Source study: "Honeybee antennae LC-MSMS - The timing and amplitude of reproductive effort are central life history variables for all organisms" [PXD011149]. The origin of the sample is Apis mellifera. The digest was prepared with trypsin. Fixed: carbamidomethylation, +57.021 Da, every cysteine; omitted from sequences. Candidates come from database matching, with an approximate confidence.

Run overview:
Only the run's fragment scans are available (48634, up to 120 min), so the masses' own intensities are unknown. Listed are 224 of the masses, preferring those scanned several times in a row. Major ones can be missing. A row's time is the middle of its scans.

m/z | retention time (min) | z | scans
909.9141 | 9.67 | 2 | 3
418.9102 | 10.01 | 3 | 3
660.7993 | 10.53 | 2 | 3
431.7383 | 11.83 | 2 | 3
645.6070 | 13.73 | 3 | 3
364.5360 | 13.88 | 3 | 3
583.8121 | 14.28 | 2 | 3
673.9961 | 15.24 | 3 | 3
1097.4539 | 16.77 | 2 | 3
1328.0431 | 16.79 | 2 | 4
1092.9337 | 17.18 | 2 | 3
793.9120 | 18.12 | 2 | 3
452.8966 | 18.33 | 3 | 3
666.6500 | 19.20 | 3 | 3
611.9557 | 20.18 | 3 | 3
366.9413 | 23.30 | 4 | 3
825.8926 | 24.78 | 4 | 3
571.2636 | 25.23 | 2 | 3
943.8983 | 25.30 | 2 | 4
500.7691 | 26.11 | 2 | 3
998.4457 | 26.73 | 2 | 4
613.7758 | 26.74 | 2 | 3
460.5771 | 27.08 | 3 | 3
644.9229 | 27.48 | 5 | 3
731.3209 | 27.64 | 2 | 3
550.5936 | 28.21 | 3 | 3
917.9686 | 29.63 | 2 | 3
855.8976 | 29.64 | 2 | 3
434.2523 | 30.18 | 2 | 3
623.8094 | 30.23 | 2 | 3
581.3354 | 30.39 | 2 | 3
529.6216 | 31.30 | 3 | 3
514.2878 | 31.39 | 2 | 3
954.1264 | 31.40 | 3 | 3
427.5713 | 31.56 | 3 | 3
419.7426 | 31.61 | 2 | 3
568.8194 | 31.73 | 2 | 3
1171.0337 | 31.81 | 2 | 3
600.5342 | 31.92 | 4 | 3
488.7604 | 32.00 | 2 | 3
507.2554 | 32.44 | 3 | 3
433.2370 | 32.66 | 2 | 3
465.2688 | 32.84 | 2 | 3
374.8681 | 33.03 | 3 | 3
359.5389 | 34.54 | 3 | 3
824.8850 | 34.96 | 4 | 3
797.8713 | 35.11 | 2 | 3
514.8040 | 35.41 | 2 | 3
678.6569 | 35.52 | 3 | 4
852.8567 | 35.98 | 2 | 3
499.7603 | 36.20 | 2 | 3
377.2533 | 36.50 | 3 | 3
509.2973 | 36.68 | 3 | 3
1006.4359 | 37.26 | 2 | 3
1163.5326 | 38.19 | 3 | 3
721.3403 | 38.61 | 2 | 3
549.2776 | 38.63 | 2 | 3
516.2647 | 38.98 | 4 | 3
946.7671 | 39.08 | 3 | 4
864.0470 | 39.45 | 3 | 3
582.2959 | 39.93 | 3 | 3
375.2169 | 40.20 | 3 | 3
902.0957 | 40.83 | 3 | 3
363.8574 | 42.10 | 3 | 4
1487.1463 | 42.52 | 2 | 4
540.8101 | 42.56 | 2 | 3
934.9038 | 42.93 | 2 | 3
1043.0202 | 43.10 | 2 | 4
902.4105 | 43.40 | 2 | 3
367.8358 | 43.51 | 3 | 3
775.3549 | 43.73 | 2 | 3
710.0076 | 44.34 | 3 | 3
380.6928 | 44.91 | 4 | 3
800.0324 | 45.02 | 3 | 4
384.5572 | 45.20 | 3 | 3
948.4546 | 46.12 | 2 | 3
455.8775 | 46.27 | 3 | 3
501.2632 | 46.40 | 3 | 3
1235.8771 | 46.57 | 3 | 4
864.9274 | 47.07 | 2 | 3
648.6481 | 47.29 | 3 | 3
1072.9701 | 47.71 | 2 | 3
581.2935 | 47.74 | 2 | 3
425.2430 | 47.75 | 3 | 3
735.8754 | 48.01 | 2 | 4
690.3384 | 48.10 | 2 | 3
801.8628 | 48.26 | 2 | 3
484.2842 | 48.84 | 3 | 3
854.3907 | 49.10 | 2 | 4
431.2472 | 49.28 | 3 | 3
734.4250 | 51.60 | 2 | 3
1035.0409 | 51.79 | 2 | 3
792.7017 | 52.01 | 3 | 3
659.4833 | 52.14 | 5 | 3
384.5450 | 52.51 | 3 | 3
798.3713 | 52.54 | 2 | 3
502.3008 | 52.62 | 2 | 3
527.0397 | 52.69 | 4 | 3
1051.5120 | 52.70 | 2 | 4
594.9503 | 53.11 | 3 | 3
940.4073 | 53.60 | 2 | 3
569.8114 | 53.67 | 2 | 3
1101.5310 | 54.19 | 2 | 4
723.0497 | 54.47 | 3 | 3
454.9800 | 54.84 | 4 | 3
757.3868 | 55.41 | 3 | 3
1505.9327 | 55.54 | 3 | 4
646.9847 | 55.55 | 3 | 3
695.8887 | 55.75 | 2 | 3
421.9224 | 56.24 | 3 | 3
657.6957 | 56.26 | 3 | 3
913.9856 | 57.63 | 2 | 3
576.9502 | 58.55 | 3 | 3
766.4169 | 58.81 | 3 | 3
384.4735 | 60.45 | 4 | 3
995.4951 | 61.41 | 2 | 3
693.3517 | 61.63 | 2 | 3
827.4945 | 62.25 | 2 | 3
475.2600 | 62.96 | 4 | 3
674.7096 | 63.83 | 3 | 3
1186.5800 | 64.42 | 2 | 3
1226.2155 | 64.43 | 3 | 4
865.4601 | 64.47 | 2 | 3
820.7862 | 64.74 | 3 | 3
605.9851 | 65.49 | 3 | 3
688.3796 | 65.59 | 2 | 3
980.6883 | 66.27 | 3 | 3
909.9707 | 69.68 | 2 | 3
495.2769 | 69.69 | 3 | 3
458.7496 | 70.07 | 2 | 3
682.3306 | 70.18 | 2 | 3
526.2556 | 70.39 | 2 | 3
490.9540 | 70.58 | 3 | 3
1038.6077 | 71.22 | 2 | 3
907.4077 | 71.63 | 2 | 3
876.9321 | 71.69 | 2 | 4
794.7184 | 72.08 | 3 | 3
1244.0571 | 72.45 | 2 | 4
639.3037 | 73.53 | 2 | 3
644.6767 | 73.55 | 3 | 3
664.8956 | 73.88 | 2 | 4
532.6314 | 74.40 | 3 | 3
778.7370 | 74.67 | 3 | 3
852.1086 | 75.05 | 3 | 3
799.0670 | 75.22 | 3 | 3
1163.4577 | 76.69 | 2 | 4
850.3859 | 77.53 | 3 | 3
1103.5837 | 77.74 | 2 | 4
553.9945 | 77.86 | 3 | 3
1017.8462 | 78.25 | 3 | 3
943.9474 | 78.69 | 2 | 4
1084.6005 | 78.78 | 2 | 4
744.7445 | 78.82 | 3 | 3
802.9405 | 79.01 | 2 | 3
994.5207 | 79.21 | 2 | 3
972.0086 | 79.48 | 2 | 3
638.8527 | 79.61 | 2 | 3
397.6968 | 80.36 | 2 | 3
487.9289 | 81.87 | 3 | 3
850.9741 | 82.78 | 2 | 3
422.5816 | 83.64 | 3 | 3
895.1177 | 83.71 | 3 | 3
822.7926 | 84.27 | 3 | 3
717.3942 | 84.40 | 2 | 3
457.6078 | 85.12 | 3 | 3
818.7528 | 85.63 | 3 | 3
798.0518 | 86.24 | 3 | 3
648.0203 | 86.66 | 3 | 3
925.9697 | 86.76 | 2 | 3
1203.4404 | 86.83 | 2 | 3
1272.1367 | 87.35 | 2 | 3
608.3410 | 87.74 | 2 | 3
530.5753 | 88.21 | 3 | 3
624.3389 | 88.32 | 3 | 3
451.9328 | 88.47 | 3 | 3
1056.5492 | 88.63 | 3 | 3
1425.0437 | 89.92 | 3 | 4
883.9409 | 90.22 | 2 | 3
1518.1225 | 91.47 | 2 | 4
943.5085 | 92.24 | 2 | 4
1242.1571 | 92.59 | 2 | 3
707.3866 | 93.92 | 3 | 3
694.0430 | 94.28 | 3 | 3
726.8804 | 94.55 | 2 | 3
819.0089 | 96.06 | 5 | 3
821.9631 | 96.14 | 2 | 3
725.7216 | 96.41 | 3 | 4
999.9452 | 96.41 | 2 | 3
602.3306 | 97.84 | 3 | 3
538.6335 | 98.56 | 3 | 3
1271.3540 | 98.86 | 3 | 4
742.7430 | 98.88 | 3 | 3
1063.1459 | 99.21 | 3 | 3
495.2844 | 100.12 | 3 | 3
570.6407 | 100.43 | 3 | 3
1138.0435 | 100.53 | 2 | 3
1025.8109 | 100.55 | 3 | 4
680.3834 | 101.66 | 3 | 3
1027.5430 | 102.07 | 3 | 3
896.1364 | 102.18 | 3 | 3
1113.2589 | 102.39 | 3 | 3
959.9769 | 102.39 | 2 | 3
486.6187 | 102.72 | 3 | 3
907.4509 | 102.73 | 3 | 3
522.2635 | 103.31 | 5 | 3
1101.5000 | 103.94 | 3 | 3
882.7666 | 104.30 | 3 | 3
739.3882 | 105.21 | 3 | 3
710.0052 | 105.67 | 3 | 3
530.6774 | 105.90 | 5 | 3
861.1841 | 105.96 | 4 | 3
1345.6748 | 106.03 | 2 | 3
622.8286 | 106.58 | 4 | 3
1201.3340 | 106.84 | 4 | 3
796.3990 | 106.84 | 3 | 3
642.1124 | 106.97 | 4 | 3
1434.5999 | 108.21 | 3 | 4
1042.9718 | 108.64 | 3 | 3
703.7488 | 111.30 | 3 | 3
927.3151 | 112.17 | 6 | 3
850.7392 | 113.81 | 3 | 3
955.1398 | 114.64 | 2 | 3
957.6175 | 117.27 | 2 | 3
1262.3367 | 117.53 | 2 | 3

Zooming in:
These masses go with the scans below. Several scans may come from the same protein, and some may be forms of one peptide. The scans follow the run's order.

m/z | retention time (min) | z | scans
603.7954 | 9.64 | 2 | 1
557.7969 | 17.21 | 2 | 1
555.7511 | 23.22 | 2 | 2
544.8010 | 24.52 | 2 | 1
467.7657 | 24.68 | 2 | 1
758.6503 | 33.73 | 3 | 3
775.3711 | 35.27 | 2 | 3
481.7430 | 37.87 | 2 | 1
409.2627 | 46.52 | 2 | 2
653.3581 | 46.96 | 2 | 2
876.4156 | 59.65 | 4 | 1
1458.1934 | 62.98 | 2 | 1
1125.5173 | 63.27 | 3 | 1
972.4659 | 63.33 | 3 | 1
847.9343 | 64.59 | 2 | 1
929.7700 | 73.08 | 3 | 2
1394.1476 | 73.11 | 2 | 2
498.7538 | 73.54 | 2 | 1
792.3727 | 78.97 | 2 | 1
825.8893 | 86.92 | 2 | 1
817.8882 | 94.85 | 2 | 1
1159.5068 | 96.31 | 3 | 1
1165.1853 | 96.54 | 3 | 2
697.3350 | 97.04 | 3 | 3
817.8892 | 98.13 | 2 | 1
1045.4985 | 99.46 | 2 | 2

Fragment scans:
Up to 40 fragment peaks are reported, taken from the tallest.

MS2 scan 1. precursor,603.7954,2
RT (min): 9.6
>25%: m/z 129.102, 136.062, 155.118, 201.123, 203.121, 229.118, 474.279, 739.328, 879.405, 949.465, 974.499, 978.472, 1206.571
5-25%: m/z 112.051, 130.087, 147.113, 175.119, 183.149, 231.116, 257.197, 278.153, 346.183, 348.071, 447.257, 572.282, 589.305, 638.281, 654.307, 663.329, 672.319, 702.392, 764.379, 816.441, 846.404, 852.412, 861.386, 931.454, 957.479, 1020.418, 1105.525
Marked peaks: y1 +K 147.113; y4 +QTA 447.257; y6 +TD 663.329; y7 +T 764.379; y8 +D 879.405; y9 +V 978.472; b2 +VE 229.118; y1-H2O 129.102; y1-NH3 130.087; a2 201.123
Candidate: VEVDTTDQTAK (prob. 99%)

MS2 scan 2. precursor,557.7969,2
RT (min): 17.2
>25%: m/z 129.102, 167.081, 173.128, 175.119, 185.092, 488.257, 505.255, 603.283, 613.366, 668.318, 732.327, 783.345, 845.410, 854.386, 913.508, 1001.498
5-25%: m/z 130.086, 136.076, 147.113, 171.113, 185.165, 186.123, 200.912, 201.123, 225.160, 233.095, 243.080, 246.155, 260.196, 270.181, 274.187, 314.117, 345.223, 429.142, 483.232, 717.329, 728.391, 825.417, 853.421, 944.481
Marked peaks: y1 +R 175.119; y4 +AQN 488.257; y5 +D 603.283; y6 +E 732.327; y7 +I 845.410; y8 +V 944.481; y9 +G 1001.498; b2 +LG 171.113; b3 +V 270.181
Candidate: LGVIEDAQNR (prob. 99%)
Apparently also in the isolation window: EMADYCVAR (2+), giving y2 246.155; y3 345.223; y4 505.255; y5 668.318; y6 783.345; y7 854.386

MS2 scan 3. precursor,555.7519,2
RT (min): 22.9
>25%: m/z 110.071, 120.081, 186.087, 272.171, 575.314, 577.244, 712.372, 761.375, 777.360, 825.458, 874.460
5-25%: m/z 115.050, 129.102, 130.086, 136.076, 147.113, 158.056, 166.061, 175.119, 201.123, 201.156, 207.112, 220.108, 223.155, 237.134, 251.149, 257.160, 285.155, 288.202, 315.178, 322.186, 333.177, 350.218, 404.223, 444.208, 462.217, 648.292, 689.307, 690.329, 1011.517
Marked peaks: y1 +K 147.113; y3 +GE 333.177; y4 +E 462.217; y5 +D 577.244; y6 +L 690.329; y7 +S 777.360; y1-H2O 129.102; y1-NH3 130.086; y4-H2O 444.208; imm(F) 120.081
Candidate: EGFSLDEGEK (prob. 99%)

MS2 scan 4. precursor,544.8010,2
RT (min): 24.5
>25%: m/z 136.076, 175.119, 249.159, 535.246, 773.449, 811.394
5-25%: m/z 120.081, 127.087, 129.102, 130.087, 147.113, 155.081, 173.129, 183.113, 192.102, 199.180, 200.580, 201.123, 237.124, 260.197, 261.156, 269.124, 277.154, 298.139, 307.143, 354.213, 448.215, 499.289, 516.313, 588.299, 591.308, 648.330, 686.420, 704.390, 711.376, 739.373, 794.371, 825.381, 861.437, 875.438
Marked peaks: y1 +K 147.113; y2 +L 260.197; y4 +QQ 516.313; y6 +GI 686.420; y7 +S 773.449; y1-H2O 129.102; y1-NH3 130.087; y4-NH3 499.289; b3-H2O 298.139; b8-H2O 811.394
Candidate: DSISGIQQLK (prob. 99%)

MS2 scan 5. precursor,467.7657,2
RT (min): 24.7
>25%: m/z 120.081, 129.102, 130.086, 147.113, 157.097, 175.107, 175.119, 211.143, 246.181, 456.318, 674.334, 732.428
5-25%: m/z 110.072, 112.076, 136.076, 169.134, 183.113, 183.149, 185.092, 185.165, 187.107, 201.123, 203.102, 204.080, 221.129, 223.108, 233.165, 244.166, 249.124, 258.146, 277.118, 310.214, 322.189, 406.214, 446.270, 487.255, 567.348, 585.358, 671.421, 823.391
Marked peaks: y1 +K 147.113; y2 +V 246.181; y4 +PL 456.318; y5 +E 585.358; y6 +F 732.428; b2 +TT 203.102; y1-H2O 129.102; y1-NH3 130.086; y5-H2O 567.348; b2-H2O 185.092; a2 175.107; PL-CO internal 183.149; PL internal 211.143; TF-CO internal 221.129; TF internal 249.124; FE internal 277.118; PLV internal 310.214; FEPL internal 487.255; imm(F) 120.081
Candidate: TTFEPLVK (prob. 99%)

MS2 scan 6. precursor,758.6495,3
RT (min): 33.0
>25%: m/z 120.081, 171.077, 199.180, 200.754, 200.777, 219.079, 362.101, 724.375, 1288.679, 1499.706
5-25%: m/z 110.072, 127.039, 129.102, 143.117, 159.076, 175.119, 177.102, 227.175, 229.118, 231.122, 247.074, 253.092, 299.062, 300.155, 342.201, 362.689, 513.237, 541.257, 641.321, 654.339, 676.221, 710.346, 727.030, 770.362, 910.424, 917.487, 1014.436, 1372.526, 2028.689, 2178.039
Marked peaks: y5 641.321; y6 +E 770.362; y8 +DE 1014.436; y11 +DDQ 1372.526; b2 +II 227.175; b3 +D 342.201; a2 199.180; DMD internal 362.101; imm(H) 110.072
Candidate: IIDMDANEDDQDEEKHDEL (prob. 90%)

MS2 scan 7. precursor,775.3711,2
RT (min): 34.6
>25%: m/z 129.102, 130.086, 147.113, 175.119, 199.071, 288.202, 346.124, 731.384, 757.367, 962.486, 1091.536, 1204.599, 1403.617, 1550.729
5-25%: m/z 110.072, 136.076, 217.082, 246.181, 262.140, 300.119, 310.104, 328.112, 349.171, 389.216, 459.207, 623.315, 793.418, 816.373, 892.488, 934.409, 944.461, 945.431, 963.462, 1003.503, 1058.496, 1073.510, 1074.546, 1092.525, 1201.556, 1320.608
Marked peaks: y1 +K 147.113; y2 +D 262.140; y3 +S 349.171; y8 962.486; y9 +E 1091.536; y10 +L 1204.599; b2 +(+42.01)-SS 217.082; b3 +E 346.124; b4 +L 459.207; b8 944.461; b10 +QE 1201.556; b12 +SD 1403.617; y1-H2O 129.102; y1-NH3 130.086; y9-H2O 1073.510; b2-H2O 199.071; b3-H2O 328.112
Candidate: (+42.01)-SSELESLRQESDK (prob. 99%)

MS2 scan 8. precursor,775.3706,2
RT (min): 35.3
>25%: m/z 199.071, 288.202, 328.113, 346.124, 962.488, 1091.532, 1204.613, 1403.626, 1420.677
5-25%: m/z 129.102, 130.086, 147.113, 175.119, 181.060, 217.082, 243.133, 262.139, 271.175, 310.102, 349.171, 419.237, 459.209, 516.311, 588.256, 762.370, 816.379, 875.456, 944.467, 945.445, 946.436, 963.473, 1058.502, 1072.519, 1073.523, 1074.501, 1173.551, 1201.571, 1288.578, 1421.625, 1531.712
Same precursor as scan 7. The peaks in common include that scan's b10, b12, y1, y2, y3, y8, y9 and y10.
Marked peaks: y1 +K 147.113; y2 +D 262.139; y3 +S 349.171; y6 +RQE 762.370; y7 +L 875.456; y8 +S 962.488; y9 +E 1091.532; y10 +L 1204.613; y12 +SE 1420.677; b2 +(+42.01)-SS 217.082; b3 +E 346.124; b4 +L 459.209; b5 +E 588.256; b8 +SLR 944.467; b9 +Q 1072.519; b10 +E 1201.571; b12 +SD 1403.626; y1-H2O 129.102; y1-NH3 130.086; y9-H2O 1073.523; y9-NH3 1074.501; b2-H2O 199.071; b3-H2O 328.113; EL internal 243.133
Candidate: (+42.01)-SSELESLRQESDK (prob. 99%)

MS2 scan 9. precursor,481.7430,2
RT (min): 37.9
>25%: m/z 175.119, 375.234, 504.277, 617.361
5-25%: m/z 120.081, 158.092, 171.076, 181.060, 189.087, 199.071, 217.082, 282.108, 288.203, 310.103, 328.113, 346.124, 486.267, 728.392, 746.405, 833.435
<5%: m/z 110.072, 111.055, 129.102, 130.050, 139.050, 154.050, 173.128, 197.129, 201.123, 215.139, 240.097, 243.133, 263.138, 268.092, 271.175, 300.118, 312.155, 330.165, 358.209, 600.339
Against scan 8, this peptide measures about 587.26 Da lighter. Recurring here: scan 8's b2 and b3. Moved by the same mass: that scan's y6 to 175.119 (y1 here), y7 to 288.203 (y2 here), y8 to 375.234 (y3 here), y9 to 504.277 (y4 here), y10 to 617.361 (y5 here).
Marked peaks: y1 +R 175.119; y2 +L 288.203; y3 +S 375.234; y4 +E 504.277; y5 +L 617.361; y6 +E 746.405; y7 +S 833.435; b1 +(+42.01)-S 130.050; b2 +S 217.082; b3 +E 346.124; y1-NH3 158.092; y2-NH3 271.175; y3-NH3 358.209; y4-H2O 486.267; y5-NH3 600.339; y6-H2O 728.392; b2-H2O 199.071; b3-H2O 328.113; a2 189.087; SL-CO internal 173.128; SL internal 201.123; EL-CO internal 215.139; EL internal 243.133; SEL-H2O internal 312.155; SEL internal 330.165
Candidate: (+42.01)-SSELESLR (prob. 99%)

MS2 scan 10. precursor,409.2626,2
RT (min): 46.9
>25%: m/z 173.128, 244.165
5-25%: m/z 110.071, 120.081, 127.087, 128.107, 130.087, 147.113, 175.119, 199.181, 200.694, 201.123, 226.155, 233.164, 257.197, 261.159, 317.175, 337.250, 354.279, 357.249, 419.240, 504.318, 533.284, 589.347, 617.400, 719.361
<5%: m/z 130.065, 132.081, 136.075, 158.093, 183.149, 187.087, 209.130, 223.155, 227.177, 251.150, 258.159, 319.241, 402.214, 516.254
Marked peaks: y1 +K 147.113; y2 +P 244.165; y3 +I 357.249; y4 +F 504.318; y5 +L 617.400; b2 +SL 201.123; y1-NH3 130.087; y2-H2O 226.155; a2 173.128; LL-CO internal 199.181; LL internal 227.177; LF-CO internal 233.164; LF internal 261.159; imm(F) 120.081
Candidate: SLLFIPK (prob. 99%)

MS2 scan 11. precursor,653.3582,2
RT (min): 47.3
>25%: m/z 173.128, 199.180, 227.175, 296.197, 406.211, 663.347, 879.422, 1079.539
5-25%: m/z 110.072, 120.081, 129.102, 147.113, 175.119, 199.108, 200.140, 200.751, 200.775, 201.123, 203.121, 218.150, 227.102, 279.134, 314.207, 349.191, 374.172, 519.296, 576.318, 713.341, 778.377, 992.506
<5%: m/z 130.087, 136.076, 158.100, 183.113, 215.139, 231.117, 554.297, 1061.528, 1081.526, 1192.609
Marked peaks: y1 +K 147.113; y2 +A 218.150; y3 +M 349.191; y4 +G 406.211; y5 +I 519.296; y6 +G 576.318; y7 +S 663.347; y8 +D 778.377; y9 +T 879.422; y10 +I 992.506; y11 +S 1079.539; b2 +IL 227.175; b3 +S 314.207; y1-H2O 129.102; y1-NH3 130.087; y2-H2O 200.140; y2-NH3 201.123; y11-H2O 1061.528; b3-H2O 296.197; a2 199.180; IT internal 215.139
Candidate: ILSITDSGIGMAK (prob. 99%)

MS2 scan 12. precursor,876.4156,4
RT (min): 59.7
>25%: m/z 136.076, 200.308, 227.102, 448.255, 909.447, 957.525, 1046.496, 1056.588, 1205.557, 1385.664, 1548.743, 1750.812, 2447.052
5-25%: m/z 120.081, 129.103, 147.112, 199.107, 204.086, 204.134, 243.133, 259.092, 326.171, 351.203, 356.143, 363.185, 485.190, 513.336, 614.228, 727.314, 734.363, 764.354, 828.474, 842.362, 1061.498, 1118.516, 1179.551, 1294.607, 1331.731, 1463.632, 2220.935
Marked peaks: y1 +K 147.112; y3 +SE 363.185; y6 +KQD 734.363; y9 +PTE 1061.498; y10 +G 1118.516; y11 +S 1205.557; y13 +EE 1463.632; y19 2220.935; y21 +PE 2447.052; b5 513.336; b8 +SLD 828.474; b9 +E 957.525; b10 +V 1056.588; y1-H2O 129.103; EVP internal 326.171; PEE internal 356.143; PEEEE internal 614.228; PEEEEI internal 727.314
Candidate: KTLGISLDEVPEEEEIQEEESGPTEKQDSEK (prob. 90%)
Apparently also in the isolation window: SDYPELHSTSWPFGK (2+), giving y2 204.134; y3 351.203; y4 448.255; b7 842.362; y8 909.447; y9 1046.496; y13 1548.743

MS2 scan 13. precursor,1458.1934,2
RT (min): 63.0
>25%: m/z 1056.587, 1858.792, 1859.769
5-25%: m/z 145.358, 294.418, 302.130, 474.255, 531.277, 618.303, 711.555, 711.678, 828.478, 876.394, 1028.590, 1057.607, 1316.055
Against scan 12, this peptide measures about 587.26 Da lighter. Recurring here: that scan's b8 and b10. Shifted by that mass: scan 12's y11 to 618.303 (y6 here), y21 to 1859.769 (y16 here).
Marked peaks: y4 474.255; y5 +G 531.277; y6 +S 618.303; y8 +EE 876.394; y16 1859.769; b8 828.478; b10 +EV 1056.587; a10 1028.590
Candidate: KTLGISLDEVPEEEEIQEEESGPTEK (prob. 60%); something else (prob. 40%)

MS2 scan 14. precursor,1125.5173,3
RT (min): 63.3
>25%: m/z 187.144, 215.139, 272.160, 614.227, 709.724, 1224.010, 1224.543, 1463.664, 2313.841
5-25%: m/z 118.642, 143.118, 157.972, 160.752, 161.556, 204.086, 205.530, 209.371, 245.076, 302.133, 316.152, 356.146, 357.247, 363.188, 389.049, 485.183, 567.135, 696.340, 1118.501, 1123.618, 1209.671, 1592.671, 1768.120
Marked peaks: y3 +SEK 363.188; y13 1463.664; y14 +E 1592.671; y21++ 1224.010; b2 +TL 215.139; b3 +G 272.160; a2 187.144; SLD internal 316.152; PEE internal 356.146; PEEEE internal 614.227
Candidate: TLGISLDEVPEEEEIQEEESGPTEKQDSEK (prob. 60%); something else (prob. 40%)

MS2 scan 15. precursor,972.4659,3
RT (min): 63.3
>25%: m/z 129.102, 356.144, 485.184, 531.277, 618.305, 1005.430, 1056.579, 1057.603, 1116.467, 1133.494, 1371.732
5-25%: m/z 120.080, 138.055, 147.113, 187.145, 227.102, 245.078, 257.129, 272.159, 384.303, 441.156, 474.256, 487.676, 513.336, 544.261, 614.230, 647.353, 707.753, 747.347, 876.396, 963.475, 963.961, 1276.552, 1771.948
Against scan 12, this peptide measures about 587.26 Da lighter. The peaks in common include scan 12's b5, b10 and y1. Moved by the same mass: scan 12's y11 to 618.305 (y6 here).
Marked peaks: y1 +K 147.113; y4 +PTE 474.256; y5 +G 531.277; y6 +S 618.305; y7 +E 747.347; y8 +E 876.396; y9 +E 1005.430; y10 +Q 1133.494; b5 513.336; b10 1056.579; y1-H2O 129.102; y10-NH3 1116.467; PE internal 227.102; TLG internal 272.159; PEE internal 356.144; PEEE internal 485.184; PEEEE internal 614.230
Candidate: KTLGISLDEVPEEEEIQEEESGPTEK (prob. 90%)

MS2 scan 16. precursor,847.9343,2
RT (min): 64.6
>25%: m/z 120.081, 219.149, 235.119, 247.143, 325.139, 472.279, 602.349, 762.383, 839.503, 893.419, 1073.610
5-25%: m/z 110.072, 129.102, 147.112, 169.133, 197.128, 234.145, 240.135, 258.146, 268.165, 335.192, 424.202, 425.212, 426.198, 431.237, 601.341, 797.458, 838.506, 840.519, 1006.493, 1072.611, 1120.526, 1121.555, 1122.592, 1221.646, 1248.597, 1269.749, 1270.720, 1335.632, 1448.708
Marked peaks: y1 +K 147.112; y2 +S 234.145; y3 +T 335.192; y6 +PGL 602.349; y7 +C 762.383; y8 +M 893.419; y9 +I 1006.493; y12 +GAN 1248.597; y13 +S 1335.632; y14 +L 1448.708; b2 +FV 247.143; y1-H2O 129.102; a2 219.149; LSG-H2O internal 240.135; LSG internal 258.146; PGL internal 268.165; imm(F) 120.081
Candidate: FVLSGANIMCPGLTSK (prob. 99%)

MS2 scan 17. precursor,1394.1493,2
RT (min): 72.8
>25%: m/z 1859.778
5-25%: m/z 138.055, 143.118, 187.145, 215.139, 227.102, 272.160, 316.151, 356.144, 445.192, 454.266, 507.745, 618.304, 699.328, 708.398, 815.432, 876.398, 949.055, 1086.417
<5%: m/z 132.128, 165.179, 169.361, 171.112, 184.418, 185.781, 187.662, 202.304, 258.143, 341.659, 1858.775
Marked peaks: y6 618.304; y8 +EE 876.398; y16 1859.778; b2 +TL 215.139; b3 +G 272.160; y2-H2O 258.143; b5-H2O 454.266; a2 187.145; LG-CO internal 143.118; LG internal 171.112; PE internal 227.102; SLD internal 316.151; PEE internal 356.144; SLDE internal 445.192
Candidate: TLGISLDEVPEEEEIQEEESGPTEK (prob. 60%); something else (prob. 40%)

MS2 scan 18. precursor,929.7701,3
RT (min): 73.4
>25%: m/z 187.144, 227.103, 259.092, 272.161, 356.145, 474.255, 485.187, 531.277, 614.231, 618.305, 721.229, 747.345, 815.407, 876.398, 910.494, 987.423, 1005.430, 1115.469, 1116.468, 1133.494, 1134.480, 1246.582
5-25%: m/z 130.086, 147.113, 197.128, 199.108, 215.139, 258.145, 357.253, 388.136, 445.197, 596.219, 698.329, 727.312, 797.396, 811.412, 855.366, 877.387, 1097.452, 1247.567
Against scan 15, the neutral mass is about 128.09 Da lighter. Shared peaks include that scan's y1, y4, y5, y6, y7, y8, y9 and y10.
Marked peaks: y1 +K 147.113; y4 +PTE 474.255; y5 +G 531.277; y6 +S 618.305; y7 +E 747.345; y8 +E 876.398; y9 +E 1005.430; y10 +Q 1133.494; y11 +I 1246.582; b2 +TL 215.139; b3 +G 272.161; y1-NH3 130.086; y2-H2O 258.145; y9-H2O 987.423; y10-NH3 1116.468; b2-H2O 197.128; b8-H2O 811.412; b9-H2O 910.494; a2 187.144; PT internal 199.108; PE internal 227.103; EE internal 259.092; PEE internal 356.145; EEE internal 388.136; PEEE internal 485.187; PEEEE internal 614.231; PEEEEI internal 727.312
Candidate: TLGISLDEVPEEEEIQEEESGPTEK (prob. 90%)

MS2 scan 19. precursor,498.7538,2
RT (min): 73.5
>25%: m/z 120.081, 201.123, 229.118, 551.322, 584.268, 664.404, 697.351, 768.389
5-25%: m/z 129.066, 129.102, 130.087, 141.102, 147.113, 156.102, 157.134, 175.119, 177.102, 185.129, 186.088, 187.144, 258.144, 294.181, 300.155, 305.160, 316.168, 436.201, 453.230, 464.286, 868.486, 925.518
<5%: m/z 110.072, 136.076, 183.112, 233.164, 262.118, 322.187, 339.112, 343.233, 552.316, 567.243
Marked peaks: y1 +R 175.119; y2 +F 322.187; y3 +M 453.230; y4 +M 584.268; y5 +L 697.351; y6 +A 768.389; b2 +DI 229.118; b3 +A 300.155; y2-NH3 305.160; y3-NH3 436.201; y4-NH3 567.243; a2 201.123; IA-CO internal 157.134; IA internal 185.129; ALM internal 316.168; imm(F) 120.081
Candidate: DIALMMFR (prob. 99%)
Apparently also in the isolation window: AGGFLSGLFK (2+), giving b2 129.066; y1 147.113; b3 186.088; y2 294.181; y4 464.286; y5 551.322; y6 664.404; y8 868.486; y9 925.518

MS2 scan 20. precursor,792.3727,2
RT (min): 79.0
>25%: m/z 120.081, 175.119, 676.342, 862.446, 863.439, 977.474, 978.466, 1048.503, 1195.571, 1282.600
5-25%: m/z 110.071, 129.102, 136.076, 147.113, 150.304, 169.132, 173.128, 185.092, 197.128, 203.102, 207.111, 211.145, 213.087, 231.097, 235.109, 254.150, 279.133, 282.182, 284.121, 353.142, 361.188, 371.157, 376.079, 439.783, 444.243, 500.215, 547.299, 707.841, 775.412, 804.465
Marked peaks: y1 +R 175.119; y4 +QLM 547.299; y5 +E 676.342; y6 +V 775.412; y7 +S 862.446; y8 +D 977.474; y9 +A 1048.503; y10 +F 1195.571; y11 +S 1282.600; b2 +ET 231.097; b2-H2O 213.087; b3-H2O 284.121; b4-H2O 371.157; a2 203.102; SF-CO internal 207.111; SF internal 235.109; imm(F) 120.081
Candidate: ETASFADSVEQLMR (prob. 99%)

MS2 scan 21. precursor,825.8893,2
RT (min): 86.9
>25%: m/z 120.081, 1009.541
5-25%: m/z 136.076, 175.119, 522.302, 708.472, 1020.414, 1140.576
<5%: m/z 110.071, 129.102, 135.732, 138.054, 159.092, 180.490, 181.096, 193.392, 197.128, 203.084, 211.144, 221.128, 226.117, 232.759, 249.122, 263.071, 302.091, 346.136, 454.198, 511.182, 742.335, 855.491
Marked peaks: y1 +R 175.119; y4 +SFI 522.302; y8 1009.541; y9 +M 1140.576; b2 +FT 249.122; b4 +DM(+15.99) 511.182; b3-H2O 346.136; a2 221.128; imm(F) 120.081; imm(Y) 136.076
Candidate: FTDM(+15.99)MPNYLSFIR (prob. 90%)

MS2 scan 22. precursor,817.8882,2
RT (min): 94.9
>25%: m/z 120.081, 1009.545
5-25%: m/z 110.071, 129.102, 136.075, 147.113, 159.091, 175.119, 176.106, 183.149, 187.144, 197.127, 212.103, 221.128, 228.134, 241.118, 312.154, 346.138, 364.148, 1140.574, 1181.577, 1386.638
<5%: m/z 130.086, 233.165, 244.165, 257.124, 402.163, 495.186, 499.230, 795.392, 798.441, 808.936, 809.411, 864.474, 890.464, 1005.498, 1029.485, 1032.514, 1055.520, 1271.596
Compared with scan 21, this peptide measures about 16.00 Da lighter. Shared peaks include scan 21's y1, y8 and y9. Moved by the same mass: scan 21's b4 to 495.186.
Marked peaks: y1 +R 175.119; y6 798.441; y8 +PN 1009.545; y9 +M 1140.574; y10 +M 1271.596; y11 +D 1386.638; b3 +FTD 364.148; b4 +M 495.186; b3-H2O 346.138; a2 221.128; PN internal 212.103; imm(F) 120.081; imm(Y) 136.075
Candidate: FTDMMPNYLSFIR (prob. 99%)

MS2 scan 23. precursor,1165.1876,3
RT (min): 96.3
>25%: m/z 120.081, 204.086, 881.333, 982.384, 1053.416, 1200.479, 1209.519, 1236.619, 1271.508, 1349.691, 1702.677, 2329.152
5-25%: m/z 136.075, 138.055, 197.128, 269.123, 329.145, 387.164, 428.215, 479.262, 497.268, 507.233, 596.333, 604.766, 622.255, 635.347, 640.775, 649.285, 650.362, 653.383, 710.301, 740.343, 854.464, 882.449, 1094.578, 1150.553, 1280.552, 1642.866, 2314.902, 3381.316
Marked peaks: y4 507.233; y5 +D 622.255; y8 +GSD 881.333; y9 +T 982.384; y10 +A 1053.416; y11 +F 1200.479; y12 +A 1271.508; y16 1702.677; b12++ 649.285; b11-NH3 1209.519; b11-H2O++ 604.766; b12-NH3 1280.552; b12-NH3++ 640.775; b14-H2O++ 740.343; PNG internal 269.123; imm(F) 120.081; imm(Y) 136.075
Candidate: QTFPGHESDINAVTFFPNGYAFATGSDDATCR (prob. 90%)

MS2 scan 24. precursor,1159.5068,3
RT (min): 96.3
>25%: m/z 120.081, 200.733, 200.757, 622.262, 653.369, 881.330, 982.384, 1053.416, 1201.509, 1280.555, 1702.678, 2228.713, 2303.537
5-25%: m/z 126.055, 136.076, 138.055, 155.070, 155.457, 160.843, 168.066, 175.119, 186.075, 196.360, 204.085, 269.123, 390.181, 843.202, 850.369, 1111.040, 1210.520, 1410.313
Against scan 23, this peptide measures about 17.04 Da lighter. The peaks in common include that scan's y5, y8 and y10.
Marked peaks: y1 +R 175.119; y5 622.262; y8 +GSD 881.330; y10 +AT 1053.416; b9 982.384; b12 +INA 1280.555; PNG internal 269.123; imm(F) 120.081; imm(Y) 136.076
Candidate: (-17.03)-QTFPGHESDINAVTFFPNGYAFATGSDDATCR (prob. 60%); something else (prob. 40%)

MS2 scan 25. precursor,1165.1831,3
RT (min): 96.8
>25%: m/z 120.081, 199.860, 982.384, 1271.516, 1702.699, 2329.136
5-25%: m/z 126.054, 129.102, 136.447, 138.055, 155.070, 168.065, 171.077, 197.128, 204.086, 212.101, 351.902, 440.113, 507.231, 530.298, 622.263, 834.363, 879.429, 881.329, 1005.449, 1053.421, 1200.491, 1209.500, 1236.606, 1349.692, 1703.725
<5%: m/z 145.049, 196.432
Same precursor as scan 23. Recurring here: that scan's y4, y5, y8, y9, y10, y11, y12 and y16.
Marked peaks: y4 507.231; y5 +D 622.263; y8 +GSD 881.329; y9 +T 982.384; y10 +A 1053.421; y11 +F 1200.491; y12 +A 1271.516; y16 1702.699; b2-H2O 212.101; b11-NH3 1209.500; imm(F) 120.081
Candidate: QTFPGHESDINAVTFFPNGYAFATGSDDATCR (prob. 90%)

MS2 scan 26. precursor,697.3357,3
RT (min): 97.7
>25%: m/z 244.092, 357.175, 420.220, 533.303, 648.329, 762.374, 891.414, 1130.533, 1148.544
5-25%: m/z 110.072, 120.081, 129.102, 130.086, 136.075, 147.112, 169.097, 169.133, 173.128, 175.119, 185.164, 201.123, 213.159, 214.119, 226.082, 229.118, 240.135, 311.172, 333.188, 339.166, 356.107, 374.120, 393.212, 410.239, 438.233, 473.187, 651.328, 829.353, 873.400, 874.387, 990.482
Marked peaks: y1 +R 175.119; y3 +AS 333.188; y4 +S 420.220; y5 +L 533.303; y6 +D 648.329; y7 +N 762.374; y8 +E 891.414; y9 +V 990.482; y11 +GT 1148.544; b2 +EN 244.092; b3 +L 357.175; b7 829.353; y8-H2O 873.400; y8-NH3 874.387; y11-H2O 1130.533; b2-H2O 226.082; b3-H2O 339.166; b4-H2O 438.233; TV-CO internal 173.128; LV-CO internal 185.164; TV internal 201.123; LV internal 213.159; VE internal 229.118; EED-H2O internal 356.107; EED internal 374.120; VEED internal 473.187
Candidate: ENLVEEDIGTVENDLSASR (prob. 99%)

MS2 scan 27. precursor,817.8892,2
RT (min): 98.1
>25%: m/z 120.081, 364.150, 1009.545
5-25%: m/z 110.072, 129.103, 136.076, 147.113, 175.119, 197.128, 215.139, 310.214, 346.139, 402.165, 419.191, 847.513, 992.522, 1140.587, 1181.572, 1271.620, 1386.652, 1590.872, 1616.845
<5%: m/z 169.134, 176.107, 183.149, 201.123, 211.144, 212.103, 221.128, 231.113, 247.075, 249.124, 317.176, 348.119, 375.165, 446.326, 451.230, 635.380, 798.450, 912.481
The same precursor as scan 22, but 3 min later. Recurring here: that scan's b3, y1, y6, y8, y9, y10 and y11.
Marked peaks: y1 +R 175.119; y6 798.450; y8 +PN 1009.545; y9 +M 1140.587; y10 +M 1271.620; y11 +D 1386.652; b2 +FT 249.124; b3 +D 364.150; y8-NH3 992.522; b2-H2O 231.113; b3-H2O 346.139; a2 221.128; LS internal 201.123; PN internal 212.103; DM internal 247.075; TDM internal 348.119; PNY internal 375.165; imm(F) 120.081; imm(Y) 136.076
Candidate: FTDMMPNYLSFIR (prob. 99%)

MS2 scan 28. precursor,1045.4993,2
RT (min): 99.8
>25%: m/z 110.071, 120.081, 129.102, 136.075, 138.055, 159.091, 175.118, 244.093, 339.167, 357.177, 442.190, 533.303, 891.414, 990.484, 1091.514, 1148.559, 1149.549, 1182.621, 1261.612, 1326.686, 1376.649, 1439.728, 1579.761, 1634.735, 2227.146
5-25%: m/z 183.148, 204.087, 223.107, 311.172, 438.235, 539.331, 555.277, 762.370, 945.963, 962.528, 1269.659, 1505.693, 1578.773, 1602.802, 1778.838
The same neutral mass as scan 26, in a different charge state, but 2 min later. Recurring here: scan 26's b2, b3, y1, y5, y7, y8, y9 and y11.
Marked peaks: y1 +R 175.118; y5 533.303; y7 +ND 762.370; y8 +E 891.414; y9 +V 990.484; y10 +T 1091.514; y11 +G 1148.559; y13 +DI 1376.649; y14 +E 1505.693; y15 +E 1634.735; b2 +EN 244.093; b3 +L 357.177; b3-H2O 339.167; b4-H2O 438.235
Candidate: ENLVEEDIGTVENDLSASR (prob. 99%)

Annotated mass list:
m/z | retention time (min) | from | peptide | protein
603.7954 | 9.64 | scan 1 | VEVDTTDQTAK | Heat shock protein 83 (A0A7M7R608)
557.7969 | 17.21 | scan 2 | LGVIEDAQNR | Heat shock protein 83 (A0A7M7R608)
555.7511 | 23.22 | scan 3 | EGFSLDEGEK | Heat shock protein 83 (A0A7M7R608)
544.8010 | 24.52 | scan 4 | DSISGIQQLK | Malignant T-cell-amplified sequence 1 homolog (A0A7M7FXY4)
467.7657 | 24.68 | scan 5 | TTFEPLVK | Heat shock protein 83 (A0A7M7R608)
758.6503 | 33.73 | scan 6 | IIDMDANEDDQDEEKHDEL | Heat shock protein 83 (A0A7M7R608)
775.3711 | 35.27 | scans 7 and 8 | (+42.01)-SSELESLRQESDK | Guanine nucleotide-binding protein G(I)/G(S)/G(T) subunit beta-1 (A0A7M7GQI4)
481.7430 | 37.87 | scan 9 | (+42.01)-SSELESLR | Guanine nucleotide-binding protein G(I)/G(S)/G(T) subunit beta-1 (A0A7M7GQI4)
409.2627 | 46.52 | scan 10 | SLLFIPK | Heat shock protein 83 (A0A7M7R608)
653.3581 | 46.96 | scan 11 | ILSITDSGIGMAK | Heat shock protein 83 (A0A7M7R608)
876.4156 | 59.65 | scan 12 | KTLGISLDEVPEEEEIQEEESGPTEKQDSEK | Heat shock protein 83 (A0A7M7R608)
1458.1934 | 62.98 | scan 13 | KTLGISLDEVPEEEEIQEEESGPTEK (uncertain) | Heat shock protein 83 (A0A7M7R608), if the peptide is right
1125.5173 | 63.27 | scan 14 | TLGISLDEVPEEEEIQEEESGPTEKQDSEK (uncertain) | Heat shock protein 83 (A0A7M7R608), if the peptide is right
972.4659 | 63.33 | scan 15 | KTLGISLDEVPEEEEIQEEESGPTEK | Heat shock protein 83 (A0A7M7R608)
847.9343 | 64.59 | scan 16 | FVLSGANIMCPGLTSK | Malignant T-cell-amplified sequence 1 homolog (A0A7M7FXY4)
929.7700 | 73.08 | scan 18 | TLGISLDEVPEEEEIQEEESGPTEK | Heat shock protein 83 (A0A7M7R608)
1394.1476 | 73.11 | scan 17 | TLGISLDEVPEEEEIQEEESGPTEK (uncertain) | Heat shock protein 83 (A0A7M7R608), if the peptide is right
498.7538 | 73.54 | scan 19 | DIALMMFR | Heat shock protein 83 (A0A7M7R608)
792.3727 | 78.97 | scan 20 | ETASFADSVEQLMR | Heat shock protein 83 (A0A7M7R608)
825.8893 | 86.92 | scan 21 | FTDM(+15.99)MPNYLSFIR | Heat shock protein 83 (A0A7M7R608)
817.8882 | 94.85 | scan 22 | FTDMMPNYLSFIR | Heat shock protein 83 (A0A7M7R608)
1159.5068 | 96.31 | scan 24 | (-17.03)-QTFPGHESDINAVTFFPNGYAFATGSDDATCR (uncertain) | Guanine nucleotide-binding protein G(I)/G(S)/G(T) subunit beta-1 (A0A7M7GQI4), if the peptide is right
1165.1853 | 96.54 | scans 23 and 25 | QTFPGHESDINAVTFFPNGYAFATGSDDATCR | Guanine nucleotide-binding protein G(I)/G(S)/G(T) subunit beta-1 (A0A7M7GQI4)
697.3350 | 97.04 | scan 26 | ENLVEEDIGTVENDLSASR | Heat shock protein 83 (A0A7M7R608)
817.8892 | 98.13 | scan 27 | FTDMMPNYLSFIR | Heat shock protein 83 (A0A7M7R608)
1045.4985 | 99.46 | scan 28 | ENLVEEDIGTVENDLSASR | Heat shock protein 83 (A0A7M7R608)

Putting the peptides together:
- Scans 1, 2, 3, 5, 6, 10, 11, 12, 15, 18, 19, 20, 21, 22, 26, 27 and 28: 14 peptides of Heat shock protein 83 (412150, A0A7M7R608). These scans cover residues 21-39, 144-156, 393-399, 429-441, 500-509, 599-608, 618-625, 705-723 and 735-798 of its 798 residues. Scans 13, 14 and 17 may belong here too.
- Scans 4 and 16: 2 peptides of Malignant T-cell-amplified sequence 1 homolog (726009, A0A7M7FXY4). These scans cover residues 9-18 and 105-120 of its 182 residues.
- Scans 7, 8, 9, 23 and 25: 3 peptides of Guanine nucleotide-binding protein G(I)/G(S)/G(T) subunit beta-1 (410497, A0A7M7GQI4). These scans cover residues 2-14 and 221-252 of its 341 residues. Scan 24 may belong here too.